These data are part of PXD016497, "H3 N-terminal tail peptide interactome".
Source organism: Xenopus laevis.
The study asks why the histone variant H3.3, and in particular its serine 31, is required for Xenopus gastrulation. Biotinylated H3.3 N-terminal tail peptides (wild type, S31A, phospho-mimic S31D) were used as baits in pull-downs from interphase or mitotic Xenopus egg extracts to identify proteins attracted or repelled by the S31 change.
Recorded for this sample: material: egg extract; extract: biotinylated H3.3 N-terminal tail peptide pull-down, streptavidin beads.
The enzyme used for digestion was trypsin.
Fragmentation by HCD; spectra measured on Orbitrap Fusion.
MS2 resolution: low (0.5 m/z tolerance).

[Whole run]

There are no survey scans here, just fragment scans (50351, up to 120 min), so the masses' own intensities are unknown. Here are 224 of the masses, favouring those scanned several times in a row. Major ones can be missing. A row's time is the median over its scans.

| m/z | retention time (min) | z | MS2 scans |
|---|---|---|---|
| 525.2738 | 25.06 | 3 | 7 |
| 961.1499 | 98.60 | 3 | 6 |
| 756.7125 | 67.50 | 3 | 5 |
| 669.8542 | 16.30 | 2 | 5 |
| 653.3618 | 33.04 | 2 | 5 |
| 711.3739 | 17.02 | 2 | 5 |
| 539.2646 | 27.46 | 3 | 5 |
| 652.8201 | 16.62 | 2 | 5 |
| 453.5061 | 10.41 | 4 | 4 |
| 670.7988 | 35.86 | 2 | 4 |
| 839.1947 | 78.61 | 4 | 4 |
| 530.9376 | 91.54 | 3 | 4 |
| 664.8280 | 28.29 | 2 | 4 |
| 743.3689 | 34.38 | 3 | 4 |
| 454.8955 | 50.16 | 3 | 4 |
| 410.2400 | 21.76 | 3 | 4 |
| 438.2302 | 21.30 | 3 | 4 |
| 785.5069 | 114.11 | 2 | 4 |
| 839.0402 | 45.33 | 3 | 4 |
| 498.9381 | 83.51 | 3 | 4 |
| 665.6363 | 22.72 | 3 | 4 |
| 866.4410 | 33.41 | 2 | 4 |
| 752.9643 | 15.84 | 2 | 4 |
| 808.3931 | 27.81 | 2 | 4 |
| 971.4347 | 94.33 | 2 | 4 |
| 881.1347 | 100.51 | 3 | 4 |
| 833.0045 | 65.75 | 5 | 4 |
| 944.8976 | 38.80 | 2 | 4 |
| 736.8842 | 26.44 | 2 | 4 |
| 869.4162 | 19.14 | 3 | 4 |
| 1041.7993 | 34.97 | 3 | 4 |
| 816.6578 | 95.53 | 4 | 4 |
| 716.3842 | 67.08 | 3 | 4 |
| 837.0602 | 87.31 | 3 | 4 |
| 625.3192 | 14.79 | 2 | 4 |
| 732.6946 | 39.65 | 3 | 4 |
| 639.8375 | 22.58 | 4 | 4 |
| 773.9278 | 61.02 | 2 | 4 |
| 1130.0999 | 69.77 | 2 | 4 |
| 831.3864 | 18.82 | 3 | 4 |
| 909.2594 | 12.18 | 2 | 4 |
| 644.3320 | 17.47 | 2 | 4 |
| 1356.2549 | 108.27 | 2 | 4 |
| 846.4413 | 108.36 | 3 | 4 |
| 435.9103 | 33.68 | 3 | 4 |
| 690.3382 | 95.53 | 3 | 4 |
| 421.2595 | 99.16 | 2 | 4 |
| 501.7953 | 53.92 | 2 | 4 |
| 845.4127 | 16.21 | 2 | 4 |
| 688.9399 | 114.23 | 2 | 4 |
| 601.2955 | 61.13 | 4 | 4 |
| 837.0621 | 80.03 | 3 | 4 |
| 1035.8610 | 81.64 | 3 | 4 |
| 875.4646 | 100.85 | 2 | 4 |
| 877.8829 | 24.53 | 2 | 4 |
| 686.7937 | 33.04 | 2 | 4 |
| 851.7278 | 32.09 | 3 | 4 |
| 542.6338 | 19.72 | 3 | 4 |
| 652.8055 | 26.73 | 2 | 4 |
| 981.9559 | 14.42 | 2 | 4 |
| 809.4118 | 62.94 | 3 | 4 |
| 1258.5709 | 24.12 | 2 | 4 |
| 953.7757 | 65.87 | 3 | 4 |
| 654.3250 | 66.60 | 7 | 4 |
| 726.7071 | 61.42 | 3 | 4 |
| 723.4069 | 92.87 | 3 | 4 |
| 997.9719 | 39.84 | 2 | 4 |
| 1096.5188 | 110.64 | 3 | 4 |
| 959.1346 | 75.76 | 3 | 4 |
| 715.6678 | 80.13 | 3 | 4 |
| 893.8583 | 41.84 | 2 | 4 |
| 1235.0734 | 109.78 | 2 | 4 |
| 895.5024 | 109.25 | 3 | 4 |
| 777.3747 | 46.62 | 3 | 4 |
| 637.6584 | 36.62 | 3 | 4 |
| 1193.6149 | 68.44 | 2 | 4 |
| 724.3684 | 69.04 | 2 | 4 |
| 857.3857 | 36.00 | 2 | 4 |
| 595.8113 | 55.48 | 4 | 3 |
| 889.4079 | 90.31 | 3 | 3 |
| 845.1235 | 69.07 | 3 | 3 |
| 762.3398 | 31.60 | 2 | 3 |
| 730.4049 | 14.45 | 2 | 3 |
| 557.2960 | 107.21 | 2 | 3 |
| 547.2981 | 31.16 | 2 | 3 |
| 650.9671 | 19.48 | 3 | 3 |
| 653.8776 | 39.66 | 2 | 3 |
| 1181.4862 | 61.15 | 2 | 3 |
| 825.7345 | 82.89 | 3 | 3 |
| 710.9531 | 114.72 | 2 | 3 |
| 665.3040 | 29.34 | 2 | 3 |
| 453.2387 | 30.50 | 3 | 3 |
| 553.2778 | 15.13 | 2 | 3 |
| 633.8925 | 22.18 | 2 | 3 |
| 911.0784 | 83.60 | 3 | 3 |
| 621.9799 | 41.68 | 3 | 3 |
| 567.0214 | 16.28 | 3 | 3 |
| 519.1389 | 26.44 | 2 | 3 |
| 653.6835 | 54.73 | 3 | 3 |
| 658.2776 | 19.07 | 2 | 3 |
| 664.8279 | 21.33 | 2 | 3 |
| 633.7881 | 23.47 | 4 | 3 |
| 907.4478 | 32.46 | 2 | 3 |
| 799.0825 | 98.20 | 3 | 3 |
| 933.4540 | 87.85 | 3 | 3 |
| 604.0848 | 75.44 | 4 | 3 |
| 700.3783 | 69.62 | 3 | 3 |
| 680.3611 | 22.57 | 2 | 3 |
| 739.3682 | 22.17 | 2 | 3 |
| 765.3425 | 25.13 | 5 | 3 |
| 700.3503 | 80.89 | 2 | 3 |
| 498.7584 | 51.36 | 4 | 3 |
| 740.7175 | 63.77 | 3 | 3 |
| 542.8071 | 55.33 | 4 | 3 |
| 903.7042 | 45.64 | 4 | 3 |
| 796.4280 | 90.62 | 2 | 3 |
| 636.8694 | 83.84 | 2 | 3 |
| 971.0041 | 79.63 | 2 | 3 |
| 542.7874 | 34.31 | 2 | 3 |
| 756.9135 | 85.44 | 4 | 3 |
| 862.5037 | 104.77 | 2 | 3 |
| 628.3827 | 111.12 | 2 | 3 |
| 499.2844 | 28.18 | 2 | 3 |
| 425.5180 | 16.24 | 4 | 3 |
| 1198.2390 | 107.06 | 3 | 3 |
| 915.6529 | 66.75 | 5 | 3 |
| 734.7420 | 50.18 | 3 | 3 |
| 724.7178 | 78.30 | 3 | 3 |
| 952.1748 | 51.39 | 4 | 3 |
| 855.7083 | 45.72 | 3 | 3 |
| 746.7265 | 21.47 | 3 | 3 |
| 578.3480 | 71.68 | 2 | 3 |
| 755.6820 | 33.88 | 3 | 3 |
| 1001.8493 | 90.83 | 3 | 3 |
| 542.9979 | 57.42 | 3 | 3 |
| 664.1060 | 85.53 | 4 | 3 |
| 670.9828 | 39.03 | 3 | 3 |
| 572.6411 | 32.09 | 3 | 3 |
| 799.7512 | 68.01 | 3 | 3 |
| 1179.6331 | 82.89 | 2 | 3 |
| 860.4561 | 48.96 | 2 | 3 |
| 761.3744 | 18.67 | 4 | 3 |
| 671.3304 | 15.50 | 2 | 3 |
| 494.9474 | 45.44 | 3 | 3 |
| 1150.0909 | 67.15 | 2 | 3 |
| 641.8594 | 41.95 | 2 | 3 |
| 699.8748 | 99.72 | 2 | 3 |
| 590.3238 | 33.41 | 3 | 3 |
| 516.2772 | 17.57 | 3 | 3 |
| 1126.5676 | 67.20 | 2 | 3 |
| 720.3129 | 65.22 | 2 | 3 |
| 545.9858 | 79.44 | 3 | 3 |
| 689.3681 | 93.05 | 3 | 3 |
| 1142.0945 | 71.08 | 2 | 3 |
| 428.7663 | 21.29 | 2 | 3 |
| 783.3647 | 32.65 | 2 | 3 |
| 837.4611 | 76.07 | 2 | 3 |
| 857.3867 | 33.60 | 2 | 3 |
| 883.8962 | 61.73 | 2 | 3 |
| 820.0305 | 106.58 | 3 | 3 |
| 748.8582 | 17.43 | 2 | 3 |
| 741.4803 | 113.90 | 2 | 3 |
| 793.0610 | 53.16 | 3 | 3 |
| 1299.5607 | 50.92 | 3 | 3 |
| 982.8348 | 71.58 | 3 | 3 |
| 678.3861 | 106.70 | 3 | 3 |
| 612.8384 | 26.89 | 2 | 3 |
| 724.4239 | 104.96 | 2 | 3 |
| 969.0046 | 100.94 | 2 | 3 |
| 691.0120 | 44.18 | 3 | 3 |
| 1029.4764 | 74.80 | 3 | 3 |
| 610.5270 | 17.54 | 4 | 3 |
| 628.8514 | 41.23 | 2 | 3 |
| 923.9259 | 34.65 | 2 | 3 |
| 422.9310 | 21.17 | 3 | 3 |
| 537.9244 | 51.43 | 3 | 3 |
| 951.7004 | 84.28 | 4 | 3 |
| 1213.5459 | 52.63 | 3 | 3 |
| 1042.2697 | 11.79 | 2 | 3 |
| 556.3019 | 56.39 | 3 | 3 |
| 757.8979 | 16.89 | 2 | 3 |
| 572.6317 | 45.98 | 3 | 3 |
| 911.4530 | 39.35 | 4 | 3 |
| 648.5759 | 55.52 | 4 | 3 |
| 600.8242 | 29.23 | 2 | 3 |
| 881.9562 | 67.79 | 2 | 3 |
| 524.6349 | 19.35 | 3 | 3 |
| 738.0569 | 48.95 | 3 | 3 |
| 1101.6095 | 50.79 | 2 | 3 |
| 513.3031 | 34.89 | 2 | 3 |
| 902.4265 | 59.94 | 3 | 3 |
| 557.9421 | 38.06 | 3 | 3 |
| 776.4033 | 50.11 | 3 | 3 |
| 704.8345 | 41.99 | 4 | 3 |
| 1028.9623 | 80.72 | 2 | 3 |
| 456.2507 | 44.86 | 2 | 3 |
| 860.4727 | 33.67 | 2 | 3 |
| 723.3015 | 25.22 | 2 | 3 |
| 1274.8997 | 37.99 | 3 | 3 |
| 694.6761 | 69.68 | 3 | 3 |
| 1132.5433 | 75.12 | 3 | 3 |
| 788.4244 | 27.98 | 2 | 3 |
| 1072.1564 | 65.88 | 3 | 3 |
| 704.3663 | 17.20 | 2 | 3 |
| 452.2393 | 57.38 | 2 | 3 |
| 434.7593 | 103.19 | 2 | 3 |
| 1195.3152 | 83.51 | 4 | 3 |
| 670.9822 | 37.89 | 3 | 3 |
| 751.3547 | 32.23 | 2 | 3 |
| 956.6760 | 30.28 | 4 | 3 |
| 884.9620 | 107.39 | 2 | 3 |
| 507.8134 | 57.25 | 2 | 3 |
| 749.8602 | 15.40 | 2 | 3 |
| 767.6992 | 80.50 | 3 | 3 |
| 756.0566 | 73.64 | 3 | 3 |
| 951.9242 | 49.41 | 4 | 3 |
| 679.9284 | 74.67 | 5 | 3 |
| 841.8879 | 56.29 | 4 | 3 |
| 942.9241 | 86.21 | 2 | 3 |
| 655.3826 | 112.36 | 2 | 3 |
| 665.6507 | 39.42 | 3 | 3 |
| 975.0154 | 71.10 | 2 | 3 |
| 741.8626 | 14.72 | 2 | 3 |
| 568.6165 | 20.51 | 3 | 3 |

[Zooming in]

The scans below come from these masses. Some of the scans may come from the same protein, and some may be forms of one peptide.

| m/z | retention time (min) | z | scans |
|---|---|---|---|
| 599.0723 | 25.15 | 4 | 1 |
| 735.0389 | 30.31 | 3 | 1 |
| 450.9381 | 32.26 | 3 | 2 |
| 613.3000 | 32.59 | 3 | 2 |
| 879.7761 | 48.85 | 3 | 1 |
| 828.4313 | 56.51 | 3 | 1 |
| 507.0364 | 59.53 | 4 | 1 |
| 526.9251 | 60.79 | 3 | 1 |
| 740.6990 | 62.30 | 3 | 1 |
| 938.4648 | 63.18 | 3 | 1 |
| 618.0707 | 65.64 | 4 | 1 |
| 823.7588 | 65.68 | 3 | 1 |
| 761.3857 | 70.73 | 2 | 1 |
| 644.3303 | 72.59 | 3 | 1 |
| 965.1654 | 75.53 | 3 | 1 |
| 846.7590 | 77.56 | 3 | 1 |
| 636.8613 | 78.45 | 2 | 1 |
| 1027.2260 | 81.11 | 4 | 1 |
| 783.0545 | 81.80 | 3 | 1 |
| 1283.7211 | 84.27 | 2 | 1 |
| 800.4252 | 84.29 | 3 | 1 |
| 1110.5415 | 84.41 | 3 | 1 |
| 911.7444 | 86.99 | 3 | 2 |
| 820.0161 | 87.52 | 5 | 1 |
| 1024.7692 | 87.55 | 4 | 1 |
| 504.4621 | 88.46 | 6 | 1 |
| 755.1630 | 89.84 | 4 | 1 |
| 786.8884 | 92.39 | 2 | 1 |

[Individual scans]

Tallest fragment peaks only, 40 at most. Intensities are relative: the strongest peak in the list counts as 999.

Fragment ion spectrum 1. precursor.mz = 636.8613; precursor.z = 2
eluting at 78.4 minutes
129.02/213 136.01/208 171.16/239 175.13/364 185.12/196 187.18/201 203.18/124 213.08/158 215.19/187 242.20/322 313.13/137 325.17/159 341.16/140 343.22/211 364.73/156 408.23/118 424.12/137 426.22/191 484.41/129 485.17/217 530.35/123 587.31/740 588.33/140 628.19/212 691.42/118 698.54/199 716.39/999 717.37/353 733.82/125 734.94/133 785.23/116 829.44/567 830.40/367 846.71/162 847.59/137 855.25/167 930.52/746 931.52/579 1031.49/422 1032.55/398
Assigned peaks: {"175.13": "y(1)+", "530.35": "y(4)+", "587.31": "y(5)+", "716.39": "y(6)+", "829.44": "y(7)+", "930.52": "y(8)+", "1031.49": "y(9)+", "129.02": "b(2)+", "242.20": "b(3)+", "343.22": "b(4)+", "325.17": "b(4)-H2O+", "426.22": "b(5)-H2O+", "588.33": "y(5)+ M+1", "717.37": "y(6)+ M+1", "830.40": "y(7)+ M+1"}
First choice: GALTTIEGILER
ID confidence: confident

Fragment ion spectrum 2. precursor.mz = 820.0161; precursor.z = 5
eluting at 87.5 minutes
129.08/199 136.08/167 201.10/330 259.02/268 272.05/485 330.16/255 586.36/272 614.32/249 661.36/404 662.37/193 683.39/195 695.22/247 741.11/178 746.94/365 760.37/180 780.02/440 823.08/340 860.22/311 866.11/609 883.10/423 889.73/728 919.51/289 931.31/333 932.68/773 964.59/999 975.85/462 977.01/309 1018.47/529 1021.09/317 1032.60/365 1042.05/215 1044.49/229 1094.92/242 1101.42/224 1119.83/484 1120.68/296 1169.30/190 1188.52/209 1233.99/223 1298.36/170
Assigned peaks: {"661.36": "y(6)+", "760.37": "y(7)+", "1042.05": "y(18)++", "1119.83": "y(20)++", "746.94": "y(20)+++", "1169.30": "y(21)++", "780.02": "y(21)+++", "1233.99": "y(22)++", "823.08": "y(22)+++", "1298.36": "y(23)++", "866.11": "y(23)+++", "889.73": "y(24)+++", "932.68": "y(25)+++", "975.85": "y(26)+++", "1018.47": "y(28)+++", "614.32": "b(5)+", "931.31": "b(8)+", "1044.49": "b(9)+", "1101.42": "b(10)+", "964.59": "b(26)+++", "586.36": "y(5)-H2O+ or a(5)+", "1188.52": "b(22)-H2O++ or y(11)-NH3+", "662.37": "y(6)+ M+1"}
First choice: TFEHVTSEIGAEEAEEVGVEHLLRDIKDTTVGTLSQR
ID confidence: fairly confident

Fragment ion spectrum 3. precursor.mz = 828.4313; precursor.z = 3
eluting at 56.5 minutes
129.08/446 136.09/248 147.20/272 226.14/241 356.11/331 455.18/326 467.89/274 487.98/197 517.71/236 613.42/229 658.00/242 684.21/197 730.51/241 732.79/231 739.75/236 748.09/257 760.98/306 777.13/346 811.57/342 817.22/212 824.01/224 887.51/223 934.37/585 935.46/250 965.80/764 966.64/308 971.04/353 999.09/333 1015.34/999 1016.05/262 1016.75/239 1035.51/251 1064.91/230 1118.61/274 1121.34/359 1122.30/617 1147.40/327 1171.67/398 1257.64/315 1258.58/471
Assigned peaks: {"147.20": "y(1)+", "934.37": "y(9)+", "467.89": "y(9)++", "777.13": "y(14)++", "965.80": "y(17)++", "1015.34": "y(18)++", "1064.91": "y(19)++", "1121.34": "y(20)++", "748.09": "y(20)+++", "356.11": "b(4)+", "455.18": "b(5)+", "129.08": "y(1)-H2O+", "136.09": "Y immonium", "935.46": "y(9)+ M+1"}
First choice: AAVNVVDFDDKYIVSASGDRTIK
ID confidence: fairly confident

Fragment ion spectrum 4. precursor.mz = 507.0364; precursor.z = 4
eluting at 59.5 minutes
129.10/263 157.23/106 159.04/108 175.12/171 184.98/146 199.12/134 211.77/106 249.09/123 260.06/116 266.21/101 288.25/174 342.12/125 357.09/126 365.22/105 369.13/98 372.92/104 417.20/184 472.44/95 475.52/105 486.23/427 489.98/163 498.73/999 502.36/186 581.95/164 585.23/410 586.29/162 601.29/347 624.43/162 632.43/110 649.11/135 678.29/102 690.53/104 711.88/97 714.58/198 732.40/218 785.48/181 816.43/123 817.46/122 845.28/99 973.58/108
Assigned peaks: {"175.12": "y(1)+", "288.25": "y(2)+", "417.20": "y(3)+", "632.43": "y(5)+", "816.43": "y(7)+", "357.09": "b(3)+", "585.23": "b(5)+", "732.40": "b(6)+", "973.58": "b(8)+", "649.11": "b(11)++", "581.95": "y(10)-H2O++", "711.88": "y(12)-H2O++", "129.10": "a(1)+", "586.29": "b(5)+ M+1"}
First choice: RSILDFLQHVSPSKEIR
ID confidence: confident

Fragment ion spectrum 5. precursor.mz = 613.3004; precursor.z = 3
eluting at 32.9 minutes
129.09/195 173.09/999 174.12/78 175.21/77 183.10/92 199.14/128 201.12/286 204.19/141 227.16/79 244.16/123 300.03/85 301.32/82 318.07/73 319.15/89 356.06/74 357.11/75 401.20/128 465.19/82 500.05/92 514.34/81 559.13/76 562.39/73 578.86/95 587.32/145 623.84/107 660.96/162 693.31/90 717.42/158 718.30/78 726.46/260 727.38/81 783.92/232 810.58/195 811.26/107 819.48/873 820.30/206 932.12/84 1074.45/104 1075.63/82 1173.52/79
Assigned peaks: {"204.19": "y(2)+", "319.15": "y(3)+", "717.42": "y(6)+", "1074.45": "y(9)+", "1173.52": "y(10)+", "587.32": "y(10)++", "660.96": "y(11)++", "726.46": "y(12)++", "783.92": "y(13)++", "819.48": "y(14)++", "201.12": "b(2)+", "129.09": "y(1)-H2O+", "810.58": "y(14)-H2O++", "183.10": "b(2)-H2O+", "173.09": "a(2)+", "244.16": "a(3)+", "718.30": "y(6)+ M+1", "1075.63": "y(9)+ M+1"}
First choice: SIADMFVNQDRNKDGK
ID confidence: confident

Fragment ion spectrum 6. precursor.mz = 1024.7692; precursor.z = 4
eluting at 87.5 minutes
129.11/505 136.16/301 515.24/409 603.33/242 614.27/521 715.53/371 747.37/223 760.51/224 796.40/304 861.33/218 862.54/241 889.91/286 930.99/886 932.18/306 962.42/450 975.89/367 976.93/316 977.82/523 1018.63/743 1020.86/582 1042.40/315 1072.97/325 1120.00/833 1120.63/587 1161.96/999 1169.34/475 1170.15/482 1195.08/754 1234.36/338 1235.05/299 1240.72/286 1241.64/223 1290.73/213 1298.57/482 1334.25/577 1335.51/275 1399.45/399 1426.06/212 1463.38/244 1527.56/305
Same neutral mass as scan 2, in a different charge state and at about the same time. Recurring here: that scan's b(5)+, y(7)+, y(20)++, y(21)++, y(23)++, y(24)+++ and y(26)+++.
Assigned peaks: {"760.51": "y(7)+", "861.33": "y(8)+", "962.42": "y(9)+", "603.33": "y(11)++", "1120.00": "y(20)++", "1169.34": "y(21)++", "1298.57": "y(23)++", "889.91": "y(24)+++", "975.89": "y(26)+++", "1161.96": "y(32)+++", "1240.72": "y(34)+++", "515.24": "b(4)+", "614.27": "b(5)+", "1072.97": "b(20)++"}
First choice: TFEHVTSEIGAEEAEEVGVEHLLRDIKDTTVGTLSQR
ID confidence: fairly confident

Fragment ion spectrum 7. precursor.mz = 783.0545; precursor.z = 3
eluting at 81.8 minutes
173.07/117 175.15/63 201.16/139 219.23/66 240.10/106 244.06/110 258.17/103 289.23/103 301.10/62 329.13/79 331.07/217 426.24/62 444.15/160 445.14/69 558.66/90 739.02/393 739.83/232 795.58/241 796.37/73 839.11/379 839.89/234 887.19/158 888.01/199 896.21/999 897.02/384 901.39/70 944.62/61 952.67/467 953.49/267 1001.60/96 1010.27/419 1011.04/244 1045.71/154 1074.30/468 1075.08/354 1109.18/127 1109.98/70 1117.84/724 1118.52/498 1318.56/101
Assigned peaks: {"175.15": "y(1)+", "289.23": "y(2)+", "739.02": "y(13)++", "795.58": "y(14)++", "839.11": "y(15)++", "896.21": "y(16)++", "952.67": "y(17)++", "1010.27": "y(18)++", "1074.30": "y(20)++", "1117.84": "y(21)++", "201.16": "b(2)+", "258.17": "b(3)+", "329.13": "b(4)+", "444.15": "b(5)+", "240.10": "b(3)-H2O+", "426.24": "b(5)-H2O+", "173.07": "a(2)+", "301.10": "a(4)+", "887.19": "y(16)-H2O++ or b(18)++", "1045.71": "y(9)+ or y(19)++"}
First choice: ISGADINSICQEAGMLAVRENR
ID confidence: confident

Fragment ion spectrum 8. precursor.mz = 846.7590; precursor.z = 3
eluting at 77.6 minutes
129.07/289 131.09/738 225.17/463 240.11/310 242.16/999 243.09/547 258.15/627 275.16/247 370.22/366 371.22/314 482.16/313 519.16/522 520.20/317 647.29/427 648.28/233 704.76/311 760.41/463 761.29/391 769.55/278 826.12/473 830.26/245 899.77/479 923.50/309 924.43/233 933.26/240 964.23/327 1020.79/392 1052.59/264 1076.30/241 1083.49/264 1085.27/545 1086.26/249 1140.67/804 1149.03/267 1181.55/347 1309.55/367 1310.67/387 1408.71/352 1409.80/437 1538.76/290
Assigned peaks: {"275.16": "y(2)+", "519.16": "y(4)+", "647.29": "y(5)+", "760.41": "y(6)+", "923.50": "y(7)+", "1052.59": "y(8)+", "1181.55": "y(9)+", "1309.55": "y(10)+", "1408.71": "y(11)+", "704.76": "y(11)++", "769.55": "y(12)++", "826.12": "y(13)++", "899.77": "y(14)++", "964.23": "y(15)++", "1020.79": "y(16)++", "1085.27": "y(17)++", "1149.03": "y(18)++", "242.16": "b(2)+", "370.22": "b(3)+", "129.07": "y(1)-H2O+", "258.15": "y(2)-NH3+", "1076.30": "y(17)-H2O++", "648.28": "y(5)+ M+1", "924.43": "y(7)+ M+1"}
First choice: LQQELEFLEVQEEYIKDEQK
ID confidence: confident

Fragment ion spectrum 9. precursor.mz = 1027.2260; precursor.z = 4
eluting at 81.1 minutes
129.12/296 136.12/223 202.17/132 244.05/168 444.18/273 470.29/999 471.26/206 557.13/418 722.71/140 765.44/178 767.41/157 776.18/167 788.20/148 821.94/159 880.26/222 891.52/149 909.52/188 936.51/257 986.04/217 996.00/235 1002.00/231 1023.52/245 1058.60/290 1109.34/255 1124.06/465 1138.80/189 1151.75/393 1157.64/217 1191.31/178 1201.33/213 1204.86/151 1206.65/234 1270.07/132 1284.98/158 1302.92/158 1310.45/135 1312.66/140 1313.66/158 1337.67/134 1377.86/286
Assigned peaks: {"765.44": "y(14)++", "821.94": "y(15)++", "1109.34": "y(21)++", "1270.07": "y(24)++", "1157.64": "y(34)+++", "1206.65": "y(35)+++", "202.17": "b(2)+", "996.00": "b(20)++", "129.12": "y(1)-H2O+", "444.18": "y(4)-NH3+", "1151.75": "y(34)-H2O+++", "1058.60": "y(9)+ or y(20)++", "136.12": "Y immonium"}
First choice: SNDGDFTFSSSHAGASSAYTGSESLLGLLTSDRPTQEQGK
ID confidence: fairly confident

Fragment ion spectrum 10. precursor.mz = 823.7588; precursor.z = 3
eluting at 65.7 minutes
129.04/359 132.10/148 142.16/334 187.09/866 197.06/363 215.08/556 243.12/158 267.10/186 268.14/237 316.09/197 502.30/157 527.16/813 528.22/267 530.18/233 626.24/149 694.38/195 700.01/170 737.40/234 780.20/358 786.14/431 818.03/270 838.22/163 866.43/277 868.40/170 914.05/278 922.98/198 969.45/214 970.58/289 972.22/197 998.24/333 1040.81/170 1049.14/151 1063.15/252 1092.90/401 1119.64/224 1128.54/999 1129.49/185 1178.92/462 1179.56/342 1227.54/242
Assigned peaks: {"132.10": "y(1)+", "527.16": "y(4)+", "626.24": "y(5)+", "868.40": "y(7)+", "969.45": "y(8)+", "1227.54": "y(10)+", "914.05": "y(15)++", "970.58": "y(16)++", "1092.90": "y(18)++", "1128.54": "y(19)++", "1178.92": "y(20)++", "786.14": "y(20)+++", "215.08": "b(2)+", "530.18": "b(5)+", "922.98": "b(16)++", "972.22": "b(17)++", "1040.81": "b(18)++", "694.38": "b(18)+++", "780.20": "b(20)+++", "243.12": "y(2)-H2O+", "197.06": "b(2)-H2O+", "268.14": "b(3)-H2O+", "187.09": "a(2)+", "502.30": "a(5)+", "866.43": "b(8)-H2O+ or b(15)++", "818.03": "precursor-H2O+++", "528.22": "y(4)+ M+1"}
First choice: ITADELKLKTEEETELVHEEL
ID confidence: confident

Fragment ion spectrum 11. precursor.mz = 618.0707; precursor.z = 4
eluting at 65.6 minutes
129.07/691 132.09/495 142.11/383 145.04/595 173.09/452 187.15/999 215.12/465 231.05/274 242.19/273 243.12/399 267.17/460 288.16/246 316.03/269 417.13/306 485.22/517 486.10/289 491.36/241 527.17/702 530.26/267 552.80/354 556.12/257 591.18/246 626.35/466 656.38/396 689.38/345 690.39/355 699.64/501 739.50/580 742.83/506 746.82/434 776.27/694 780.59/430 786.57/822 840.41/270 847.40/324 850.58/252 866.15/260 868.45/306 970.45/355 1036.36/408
Same neutral mass as scan 10, in a different charge state and at about the same time. Shared peaks include scan 10's b(2)+, b(5)+, y(1)+, y(4)+, y(5)+, y(7)+ and y(16)++.
Assigned peaks: {"132.09": "y(1)+", "527.17": "y(4)+", "626.35": "y(5)+", "739.50": "y(6)+", "868.45": "y(7)+", "970.45": "y(16)++", "690.39": "y(17)+++", "215.12": "b(2)+", "530.26": "b(5)+", "866.15": "b(15)++", "187.15": "a(2)+"}
First choice: ITADELKLKTEEETELVHEEL
ID confidence: fairly confident

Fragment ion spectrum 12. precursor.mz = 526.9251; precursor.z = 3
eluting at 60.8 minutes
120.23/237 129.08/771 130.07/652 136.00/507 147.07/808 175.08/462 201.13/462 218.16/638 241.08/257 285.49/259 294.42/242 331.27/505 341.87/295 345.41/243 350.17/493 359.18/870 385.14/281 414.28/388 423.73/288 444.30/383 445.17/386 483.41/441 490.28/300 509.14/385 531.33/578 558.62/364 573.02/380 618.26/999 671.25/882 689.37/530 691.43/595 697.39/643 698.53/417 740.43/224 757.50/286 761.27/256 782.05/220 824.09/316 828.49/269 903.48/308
Assigned peaks: -
First choice: unidentified

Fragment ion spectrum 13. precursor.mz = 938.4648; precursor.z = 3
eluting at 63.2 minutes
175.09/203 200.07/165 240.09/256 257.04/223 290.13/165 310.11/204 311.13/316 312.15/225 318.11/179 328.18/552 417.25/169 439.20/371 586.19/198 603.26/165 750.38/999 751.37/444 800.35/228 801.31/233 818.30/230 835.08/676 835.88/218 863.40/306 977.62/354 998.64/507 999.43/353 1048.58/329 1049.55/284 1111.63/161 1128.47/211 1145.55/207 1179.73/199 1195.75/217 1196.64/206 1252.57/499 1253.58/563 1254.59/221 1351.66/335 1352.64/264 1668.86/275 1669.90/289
Assigned peaks: {"175.09": "y(1)+", "312.15": "y(2)+", "750.38": "y(6)+", "863.40": "y(7)+", "977.62": "y(8)+", "1048.58": "y(9)+", "1195.75": "y(10)+", "1252.57": "y(11)+", "1351.66": "y(12)+", "1668.86": "y(15)+", "835.08": "y(15)++", "998.64": "y(18)++", "1179.73": "y(21)++", "257.04": "b(2)+", "328.18": "b(3)+", "603.26": "b(5)+", "818.30": "b(7)+", "1145.55": "b(10)+", "240.09": "b(2)-NH3+", "310.11": "b(3)-H2O+", "311.13": "b(3)-NH3+", "439.20": "b(4)-NH3+", "586.19": "b(5)-NH3+", "800.35": "b(7)-H2O+", "1128.47": "b(10)-NH3+", "751.37": "y(6)+ M+1", "1196.64": "y(10)+ M+1", "1352.64": "y(12)+ M+1", "1669.90": "y(15)+ M+1"}
First choice: QQAQFTNPETPGYVGFANLPNQVHR
ID confidence: confident

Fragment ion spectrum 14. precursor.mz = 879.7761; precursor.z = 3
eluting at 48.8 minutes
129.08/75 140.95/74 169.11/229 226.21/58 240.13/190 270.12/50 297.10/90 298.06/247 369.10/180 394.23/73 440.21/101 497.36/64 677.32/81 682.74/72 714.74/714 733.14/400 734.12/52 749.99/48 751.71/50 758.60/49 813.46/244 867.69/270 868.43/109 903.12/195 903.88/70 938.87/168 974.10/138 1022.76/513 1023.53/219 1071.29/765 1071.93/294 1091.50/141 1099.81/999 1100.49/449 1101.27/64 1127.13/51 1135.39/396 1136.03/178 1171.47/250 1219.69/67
Assigned peaks: {"733.14": "y(14)++", "867.69": "y(17)++", "903.12": "y(18)++", "938.87": "y(19)++", "974.10": "y(20)++", "1022.76": "y(21)++", "1071.29": "y(22)++", "714.74": "y(22)+++", "1099.81": "y(23)++", "1135.39": "y(24)++", "813.46": "y(26)+++", "298.06": "b(3)+", "369.10": "b(4)+", "440.21": "b(5)+", "497.36": "b(6)+", "270.12": "a(3)+"}
First choice: (+42.01)-SAPAAGPPAAAPGDGAPQGPPNLTSNRR
ID confidence: fairly confident

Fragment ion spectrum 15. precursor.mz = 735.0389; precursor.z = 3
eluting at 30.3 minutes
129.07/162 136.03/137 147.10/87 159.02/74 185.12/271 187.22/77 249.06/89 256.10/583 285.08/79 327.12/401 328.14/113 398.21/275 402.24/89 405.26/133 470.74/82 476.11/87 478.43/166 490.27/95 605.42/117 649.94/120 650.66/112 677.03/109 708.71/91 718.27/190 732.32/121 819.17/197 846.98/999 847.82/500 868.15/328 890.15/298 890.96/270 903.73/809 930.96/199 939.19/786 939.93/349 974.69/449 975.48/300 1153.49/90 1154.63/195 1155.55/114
Assigned peaks: {"147.10": "y(1)+", "846.98": "y(16)++", "903.73": "y(17)++", "939.19": "y(18)++", "974.69": "y(19)++", "185.12": "b(2)+", "256.10": "b(3)+", "327.12": "b(4)+", "398.21": "b(5)+", "285.08": "b(7)++", "129.07": "y(1)-H2O+", "136.03": "Y immonium"}
First choice: (+42.01)-AAAAAIGGRPNYYGNEGGRAPK
ID confidence: fairly confident

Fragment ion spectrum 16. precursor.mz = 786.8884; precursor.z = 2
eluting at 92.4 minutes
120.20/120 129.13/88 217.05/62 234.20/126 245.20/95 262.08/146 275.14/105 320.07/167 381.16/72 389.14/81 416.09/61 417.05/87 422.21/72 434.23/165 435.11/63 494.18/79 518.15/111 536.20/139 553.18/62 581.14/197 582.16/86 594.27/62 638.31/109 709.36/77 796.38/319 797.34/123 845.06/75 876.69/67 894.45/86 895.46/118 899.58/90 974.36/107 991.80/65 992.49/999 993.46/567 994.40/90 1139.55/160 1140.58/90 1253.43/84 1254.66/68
Assigned peaks: {"381.16": "y(3)+", "494.18": "y(4)+", "638.31": "y(6)+", "709.36": "y(7)+", "796.38": "y(8)+", "895.46": "y(9)+", "992.49": "y(10)+", "1139.55": "y(11)+", "320.07": "b(3)+", "434.23": "b(4)+", "581.14": "b(5)+", "129.13": "y(1)-H2O+", "416.09": "b(4)-H2O+", "417.05": "b(4)-NH3+", "974.36": "b(10)-H2O+", "553.18": "a(5)+", "120.20": "F immonium", "435.11": "b(4)+ M+1", "582.16": "b(5)+ M+1", "797.34": "y(8)+ M+1", "993.46": "y(10)+ M+1", "1140.58": "y(11)+ M+1"}
First choice: DGFNFPVSAGSLSFK
ID confidence: confident

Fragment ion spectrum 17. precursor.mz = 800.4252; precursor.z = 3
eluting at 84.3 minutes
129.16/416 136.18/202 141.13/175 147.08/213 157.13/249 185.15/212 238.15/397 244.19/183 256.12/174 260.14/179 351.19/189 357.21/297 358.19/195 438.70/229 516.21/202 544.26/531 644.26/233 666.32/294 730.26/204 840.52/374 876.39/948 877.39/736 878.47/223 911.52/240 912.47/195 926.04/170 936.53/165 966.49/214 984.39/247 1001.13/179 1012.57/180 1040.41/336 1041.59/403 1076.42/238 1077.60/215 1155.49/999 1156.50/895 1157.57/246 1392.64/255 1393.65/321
Assigned peaks: {"147.08": "y(1)+", "260.14": "y(4)++", "666.32": "y(5)+", "876.39": "y(7)+", "438.70": "y(7)++", "1076.42": "y(9)+", "185.15": "b(2)+", "840.52": "b(7)+", "911.52": "b(8)+", "1040.41": "b(9)+", "1155.49": "b(10)+", "129.16": "y(1)-H2O+", "1392.64": "b(13)-H2O+", "157.13": "a(2)+", "1012.57": "a(9)+", "1156.50": "b(10)+ M+1"}
First choice: ALIRQEEAEDPASIPIFWVSK
ID confidence: confident

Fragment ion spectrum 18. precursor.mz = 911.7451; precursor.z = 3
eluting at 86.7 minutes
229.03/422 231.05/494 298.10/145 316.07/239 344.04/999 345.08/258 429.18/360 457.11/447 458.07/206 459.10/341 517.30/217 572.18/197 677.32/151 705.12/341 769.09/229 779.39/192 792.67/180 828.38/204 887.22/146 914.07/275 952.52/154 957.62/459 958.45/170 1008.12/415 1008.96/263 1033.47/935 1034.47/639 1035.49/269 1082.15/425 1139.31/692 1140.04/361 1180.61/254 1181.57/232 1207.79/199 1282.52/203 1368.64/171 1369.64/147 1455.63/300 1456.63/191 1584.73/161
Assigned peaks: {"677.32": "y(6)+", "1033.47": "y(9)+", "517.30": "y(9)++", "1180.61": "y(10)+", "1368.64": "y(12)+", "1455.63": "y(13)+", "792.67": "y(15)++", "828.38": "y(16)++", "914.07": "y(18)++", "957.62": "y(19)++", "1008.12": "y(20)++", "1139.31": "y(22)++", "229.03": "b(2)+", "344.04": "b(3)+", "457.11": "b(4)+", "572.18": "b(5)+", "316.07": "a(3)+", "429.18": "a(4)+", "1034.47": "y(9)+ M+1", "1181.57": "y(10)+ M+1", "1369.64": "y(12)+ M+1", "1456.63": "y(13)+ M+1"}
First choice: (+42.01)-ADDIDFTSGDAGASSTFPMQCSALRK
ID confidence: confident

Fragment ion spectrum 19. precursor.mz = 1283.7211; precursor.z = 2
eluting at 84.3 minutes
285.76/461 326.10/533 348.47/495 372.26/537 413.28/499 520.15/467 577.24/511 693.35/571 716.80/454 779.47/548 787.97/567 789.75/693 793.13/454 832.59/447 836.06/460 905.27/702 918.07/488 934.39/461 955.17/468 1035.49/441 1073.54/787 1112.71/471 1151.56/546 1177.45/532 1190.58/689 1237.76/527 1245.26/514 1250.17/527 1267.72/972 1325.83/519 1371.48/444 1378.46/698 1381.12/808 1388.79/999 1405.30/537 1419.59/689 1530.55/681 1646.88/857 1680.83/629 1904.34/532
Assigned peaks: -
First choice: unknown

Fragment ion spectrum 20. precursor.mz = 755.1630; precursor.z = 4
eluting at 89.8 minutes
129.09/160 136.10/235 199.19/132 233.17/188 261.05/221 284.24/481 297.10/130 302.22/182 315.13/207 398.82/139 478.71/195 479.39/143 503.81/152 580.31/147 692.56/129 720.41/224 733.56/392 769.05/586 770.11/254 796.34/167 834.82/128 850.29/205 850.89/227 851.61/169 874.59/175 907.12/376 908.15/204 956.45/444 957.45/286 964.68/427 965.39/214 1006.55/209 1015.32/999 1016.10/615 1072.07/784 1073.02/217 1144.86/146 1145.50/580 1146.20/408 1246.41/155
Assigned peaks: {"956.45": "y(9)+", "478.71": "y(9)++", "720.41": "y(13)++", "769.05": "y(14)++", "850.89": "y(15)++", "907.12": "y(16)++", "964.68": "y(17)++", "1015.32": "y(18)++", "1072.07": "y(19)++", "1145.50": "y(20)++", "302.22": "b(3)+", "284.24": "b(3)-H2O+", "136.10": "Y immonium", "957.45": "y(9)+ M+1"}
First choice: STLINSLFLTDLYPERVVPGAADKIER
ID confidence: fairly confident

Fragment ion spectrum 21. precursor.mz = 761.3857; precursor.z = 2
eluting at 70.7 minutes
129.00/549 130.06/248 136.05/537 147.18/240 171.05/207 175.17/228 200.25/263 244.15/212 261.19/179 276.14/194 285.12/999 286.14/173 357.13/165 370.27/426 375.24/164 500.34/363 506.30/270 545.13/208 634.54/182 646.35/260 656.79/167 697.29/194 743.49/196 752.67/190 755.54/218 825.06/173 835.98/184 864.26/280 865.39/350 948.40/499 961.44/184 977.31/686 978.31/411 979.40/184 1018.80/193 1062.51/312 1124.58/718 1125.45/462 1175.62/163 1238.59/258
Assigned peaks: {"147.18": "y(1)+", "375.24": "y(3)+", "506.30": "y(4)+", "864.26": "y(7)+", "977.31": "y(8)+", "1124.58": "y(9)+", "171.05": "b(2)+", "285.12": "b(3)+", "545.13": "b(5)+", "129.00": "y(1)-H2O+", "357.13": "y(3)-H2O+", "370.27": "a(4)+", "752.67": "precursor-H2O++", "978.31": "y(8)+ M+1", "1125.45": "y(9)+ M+1"}
First choice: LGNLFLNDEMEVK
ID confidence: confident

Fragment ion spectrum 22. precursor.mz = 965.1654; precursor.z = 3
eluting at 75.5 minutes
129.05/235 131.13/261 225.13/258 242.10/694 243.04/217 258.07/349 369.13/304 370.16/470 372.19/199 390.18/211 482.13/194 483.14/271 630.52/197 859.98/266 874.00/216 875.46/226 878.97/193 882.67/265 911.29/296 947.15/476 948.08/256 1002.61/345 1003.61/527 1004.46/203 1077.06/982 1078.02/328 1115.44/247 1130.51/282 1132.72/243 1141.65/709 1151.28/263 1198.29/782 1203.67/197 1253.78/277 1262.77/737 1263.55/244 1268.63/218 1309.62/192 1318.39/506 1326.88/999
Against scan 8, the neutral mass is about 355.22 Da heavier. Shared peaks include scan 8's b(2)+ and b(3)+. Moved by the same mass, divided by the ion's charge: scan 8's y(2)+ to 630.52 (y(5)+ here), y(5)+ to 1002.61 (y(8)+ here), y(11)++ to 882.67 (y(14)++ here), y(12)++ to 947.15 (y(15)++ here), y(13)++ to 1003.61 (y(16)++ here).
Assigned peaks: {"630.52": "y(5)+", "1002.61": "y(8)+", "882.67": "y(14)++", "947.15": "y(15)++", "1003.61": "y(16)++", "1077.06": "y(17)++", "1141.65": "y(18)++", "1198.29": "y(19)++", "1262.77": "y(20)++", "1326.88": "y(21)++", "242.10": "b(2)+", "370.16": "b(3)+", "1130.51": "b(9)+", "129.05": "y(1)-H2O+", "1253.78": "y(20)-H2O++", "225.13": "b(2)-NH3+", "482.13": "b(4)-NH3+", "878.97": "b(21)+++ or y(21)-H2O+++", "1132.72": "b(18)++ or y(18)-H2O++"}
First choice: LQQELEFLEVQEEYIKDEQKNLK
ID confidence: confident

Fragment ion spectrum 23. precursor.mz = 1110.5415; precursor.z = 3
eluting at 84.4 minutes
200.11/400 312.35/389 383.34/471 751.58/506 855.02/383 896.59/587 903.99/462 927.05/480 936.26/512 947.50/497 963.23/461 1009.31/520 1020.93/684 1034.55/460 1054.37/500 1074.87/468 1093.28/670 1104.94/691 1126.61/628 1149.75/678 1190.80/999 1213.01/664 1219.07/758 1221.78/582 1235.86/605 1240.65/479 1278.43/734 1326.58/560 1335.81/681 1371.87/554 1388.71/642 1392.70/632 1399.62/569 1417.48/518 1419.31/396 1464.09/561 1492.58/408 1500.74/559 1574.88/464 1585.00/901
Assigned peaks: {"1240.65": "y(12)+", "1371.87": "y(13)+", "1500.74": "y(14)+", "1093.28": "y(20)++", "1221.78": "y(22)++", "1278.43": "y(23)++", "1335.81": "y(24)++", "200.11": "b(2)+"}
First choice: QAEAFLNNQEYVLAHTEMPNNLEAAEAAIK
ID confidence: fairly confident

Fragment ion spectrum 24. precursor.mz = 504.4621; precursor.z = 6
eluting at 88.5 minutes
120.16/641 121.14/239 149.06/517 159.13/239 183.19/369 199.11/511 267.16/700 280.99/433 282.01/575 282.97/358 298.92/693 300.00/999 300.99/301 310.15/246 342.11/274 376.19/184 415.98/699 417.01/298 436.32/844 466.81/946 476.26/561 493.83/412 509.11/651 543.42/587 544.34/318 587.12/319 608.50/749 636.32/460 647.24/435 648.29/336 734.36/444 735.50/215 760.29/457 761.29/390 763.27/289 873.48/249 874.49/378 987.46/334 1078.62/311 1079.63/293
Assigned peaks: {"159.13": "y(3)++", "587.12": "y(5)+", "734.36": "y(6)+", "436.32": "y(7)++", "543.42": "y(9)++", "1078.62": "b(10)+", "608.50": "b(11)++", "476.26": "b(13)+++", "509.11": "b(14)+++", "199.11": "a(2)+", "763.27": "b(14)++ or b(7)-H2O+", "120.16": "F immonium", "735.50": "y(6)+ M+1"}
First choice: PELAVDRVVVHPLVLLSVVDHFNRIGK
ID confidence: fairly confident

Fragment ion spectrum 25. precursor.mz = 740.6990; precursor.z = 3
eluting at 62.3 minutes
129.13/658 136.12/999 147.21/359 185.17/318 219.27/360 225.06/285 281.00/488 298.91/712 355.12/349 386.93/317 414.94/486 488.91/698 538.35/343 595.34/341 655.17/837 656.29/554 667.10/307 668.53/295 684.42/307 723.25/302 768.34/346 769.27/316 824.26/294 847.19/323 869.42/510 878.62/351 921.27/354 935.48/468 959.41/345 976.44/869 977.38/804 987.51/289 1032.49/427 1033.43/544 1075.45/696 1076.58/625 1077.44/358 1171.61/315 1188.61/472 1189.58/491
Assigned peaks: {"147.21": "y(1)+", "655.17": "y(7)+", "768.34": "y(8)+", "869.42": "y(9)+", "1032.49": "y(10)+", "185.17": "b(2)+", "684.42": "b(6)+", "976.44": "b(8)+", "488.91": "b(8)++", "1075.45": "b(9)+", "538.35": "b(9)++", "1188.61": "b(10)+", "129.13": "y(1)-H2O+", "959.41": "b(8)-NH3+", "136.12": "Y immonium"}
First choice: PSRVEDYEVLYTIGSGSYGK
ID confidence: confident

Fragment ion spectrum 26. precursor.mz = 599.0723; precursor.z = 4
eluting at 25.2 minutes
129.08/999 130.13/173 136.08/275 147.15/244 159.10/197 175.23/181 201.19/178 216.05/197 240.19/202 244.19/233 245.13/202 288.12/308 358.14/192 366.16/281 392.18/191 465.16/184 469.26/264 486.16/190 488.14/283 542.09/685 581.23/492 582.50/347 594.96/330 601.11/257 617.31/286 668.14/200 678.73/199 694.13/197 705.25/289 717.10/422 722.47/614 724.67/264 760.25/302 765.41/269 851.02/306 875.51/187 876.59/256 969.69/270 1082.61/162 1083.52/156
Assigned peaks: {"175.23": "y(1)+", "288.12": "y(2)+", "488.14": "y(4)+", "617.31": "y(5)+", "678.73": "y(11)++", "851.02": "y(14)++", "722.47": "y(18)+++", "765.41": "y(19)+++", "366.16": "b(3)+", "465.16": "b(4)+", "760.25": "b(13)++", "201.19": "a(2)+"}
First choice: VEHVEVTKDQILQEKEAELR
ID confidence: confident

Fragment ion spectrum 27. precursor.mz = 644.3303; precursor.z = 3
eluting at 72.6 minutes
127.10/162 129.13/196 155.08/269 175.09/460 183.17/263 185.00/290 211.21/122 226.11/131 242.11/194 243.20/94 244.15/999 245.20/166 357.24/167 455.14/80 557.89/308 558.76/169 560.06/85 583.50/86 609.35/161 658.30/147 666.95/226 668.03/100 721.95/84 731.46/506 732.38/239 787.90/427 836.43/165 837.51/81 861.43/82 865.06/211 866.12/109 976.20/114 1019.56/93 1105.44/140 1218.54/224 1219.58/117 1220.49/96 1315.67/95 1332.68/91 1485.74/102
Assigned peaks: {"244.15": "y(2)+", "1019.56": "y(8)+", "560.06": "y(9)++", "609.35": "y(10)++", "1332.68": "y(11)+", "666.95": "y(11)++", "731.46": "y(12)++", "836.43": "y(14)++", "557.89": "y(14)+++", "865.06": "y(15)++", "129.13": "y(1)-H2O+", "226.11": "y(2)-H2O+", "455.14": "y(4)-NH3+", "1315.67": "y(11)-NH3+", "185.00": "b(2)-H2O+", "242.11": "b(3)-H2O+", "175.09": "a(2)+", "357.24": "y(3)+ or b(4)+", "787.90": "y(13)++ or b(14)++"}
First choice: DSGPLEDVVIDRYDIPK
ID confidence: confident

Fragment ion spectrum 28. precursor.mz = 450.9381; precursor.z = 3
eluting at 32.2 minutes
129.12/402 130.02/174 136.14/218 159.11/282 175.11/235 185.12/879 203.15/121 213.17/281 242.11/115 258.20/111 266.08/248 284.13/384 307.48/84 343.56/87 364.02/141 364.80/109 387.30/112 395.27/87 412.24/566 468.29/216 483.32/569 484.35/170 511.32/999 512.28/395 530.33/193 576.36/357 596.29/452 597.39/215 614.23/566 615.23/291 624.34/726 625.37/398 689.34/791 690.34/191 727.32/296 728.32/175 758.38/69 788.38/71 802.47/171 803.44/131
Assigned peaks: {"284.13": "y(2)+", "614.23": "y(5)+", "727.32": "y(6)+", "364.02": "y(6)++", "412.24": "b(4)+", "511.32": "b(5)+", "624.34": "b(6)+", "266.08": "y(2)-H2O+", "395.27": "b(4)-NH3+", "483.32": "a(5)+", "159.11": "W immonium", "512.28": "b(5)+ M+1", "615.23": "y(5)+ M+1", "728.32": "y(6)+ M+1"}
First choice: RVVGVLLGSWHK
ID confidence: confident

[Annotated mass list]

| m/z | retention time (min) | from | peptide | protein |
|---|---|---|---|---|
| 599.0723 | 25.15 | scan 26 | VEHVEVTKDQILQEKEAELR | sept2-a |
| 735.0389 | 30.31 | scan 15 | (+42.01)-AAAAAIGGRPNYYGNEGGRAPK | hnrnpl.L |
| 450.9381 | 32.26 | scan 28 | RVVGVLLGSWHK | psmd7.L |
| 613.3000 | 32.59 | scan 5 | SIADMFVNQDRNKDGK | fkbp10.L |
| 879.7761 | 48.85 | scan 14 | (+42.01)-SAPAAGPPAAAPGDGAPQGPPNLTSNRR | vamp2 |
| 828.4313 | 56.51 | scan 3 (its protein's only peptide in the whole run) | AAVNVVDFDDKYIVSASGDRTIK | fbxw1 (rests on one peptide) |
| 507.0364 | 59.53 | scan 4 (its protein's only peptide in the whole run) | RSILDFLQHVSPSKEIR | thop1.S (rests on one peptide) |
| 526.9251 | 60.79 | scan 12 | not assigned | - |
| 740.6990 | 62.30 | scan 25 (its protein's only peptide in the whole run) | PSRVEDYEVLYTIGSGSYGK | nek2l.S (rests on one peptide) |
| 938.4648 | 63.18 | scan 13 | QQAQFTNPETPGYVGFANLPNQVHR | sept2-a (or a close relative) |
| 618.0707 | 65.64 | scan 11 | ITADELKLKTEEETELVHEEL | fkbp10.L |
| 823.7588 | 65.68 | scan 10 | ITADELKLKTEEETELVHEEL | fkbp10.L |
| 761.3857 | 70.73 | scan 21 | LGNLFLNDEMEVK | plk1 |
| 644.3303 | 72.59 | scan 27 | DSGPLEDVVIDRYDIPK | fkbp10.L |
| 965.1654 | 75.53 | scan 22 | LQQELEFLEVQEEYIKDEQKNLK | psmc4.L |
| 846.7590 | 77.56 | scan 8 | LQQELEFLEVQEEYIKDEQK | psmc4.L |
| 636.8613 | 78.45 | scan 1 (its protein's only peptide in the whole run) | GALTTIEGILER | zpr1.L (rests on one peptide) |
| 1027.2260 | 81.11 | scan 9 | SNDGDFTFSSSHAGASSAYTGSESLLGLLTSDRPTQEQGK | ranbp2.L |
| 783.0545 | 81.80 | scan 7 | ISGADINSICQEAGMLAVRENR | psmc4.L |
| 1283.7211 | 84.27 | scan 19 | not assigned | - |
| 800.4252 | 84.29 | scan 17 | ALIRQEEAEDPASIPIFWVSK | a variant or close relative of plk1 |
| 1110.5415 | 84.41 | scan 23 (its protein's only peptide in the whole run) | QAEAFLNNQEYVLAHTEMPNNLEAAEAAIK | sptbn1.L (rests on one peptide) |
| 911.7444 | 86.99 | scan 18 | (+42.01)-ADDIDFTSGDAGASSTFPMQCSALRK | eif5a.L |
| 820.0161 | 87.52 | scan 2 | TFEHVTSEIGAEEAEEVGVEHLLRDIKDTTVGTLSQR | psmd7.L |
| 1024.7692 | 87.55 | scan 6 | TFEHVTSEIGAEEAEEVGVEHLLRDIKDTTVGTLSQR | psmd7.L |
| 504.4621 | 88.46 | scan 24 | PELAVDRVVVHPLVLLSVVDHFNRIGK | psmd7.L |
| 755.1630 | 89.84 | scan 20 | STLINSLFLTDLYPERVVPGAADKIER | sept2-a |
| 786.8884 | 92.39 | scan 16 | DGFNFPVSAGSLSFK | ranbp2.L |

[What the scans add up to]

- Scans 2, 6, 24 and 28: 3 peptides of 26S proteasome non-ATPase regulatory subunit 7 (psmd7.L, Q66IY6). These scans cover residues 2-28, 34-45 and 154-190 of its 320 residues.
- Scans 5, 10, 11 and 27: 3 peptides of peptidylprolyl isomerase (fkbp10.L, Q9I8P8). These scans cover residues 20-36 and 528-564 of its 564 residues.
- Scans 7, 8 and 22: 3 peptides of 26S proteasome regulatory subunit 6B (psmc4.L, Q6PAD3). These scans cover residues 49-71 and 372-393 of its 420 residues.
- Scans 9 and 16: 2 peptides of Nuclear pore complex protein Nup153 (ranbp2.L, A0A8J1MB46). These scans cover residues 1041-1080 and 1755-1769 of its 2931 residues.
- Scans 13, 20 and 26: 3 peptides of Septin-2A (sept2-a, Q9DE33). These scans cover residues 4-28, 50-76 and 312-331 of its 356 residues. 1 of the peptides could also come from a close relative.
- Scans 17 and 21: 2 peptides of Serine/threonine-protein kinase PLK1 (plk1, P70032) or of its close relatives.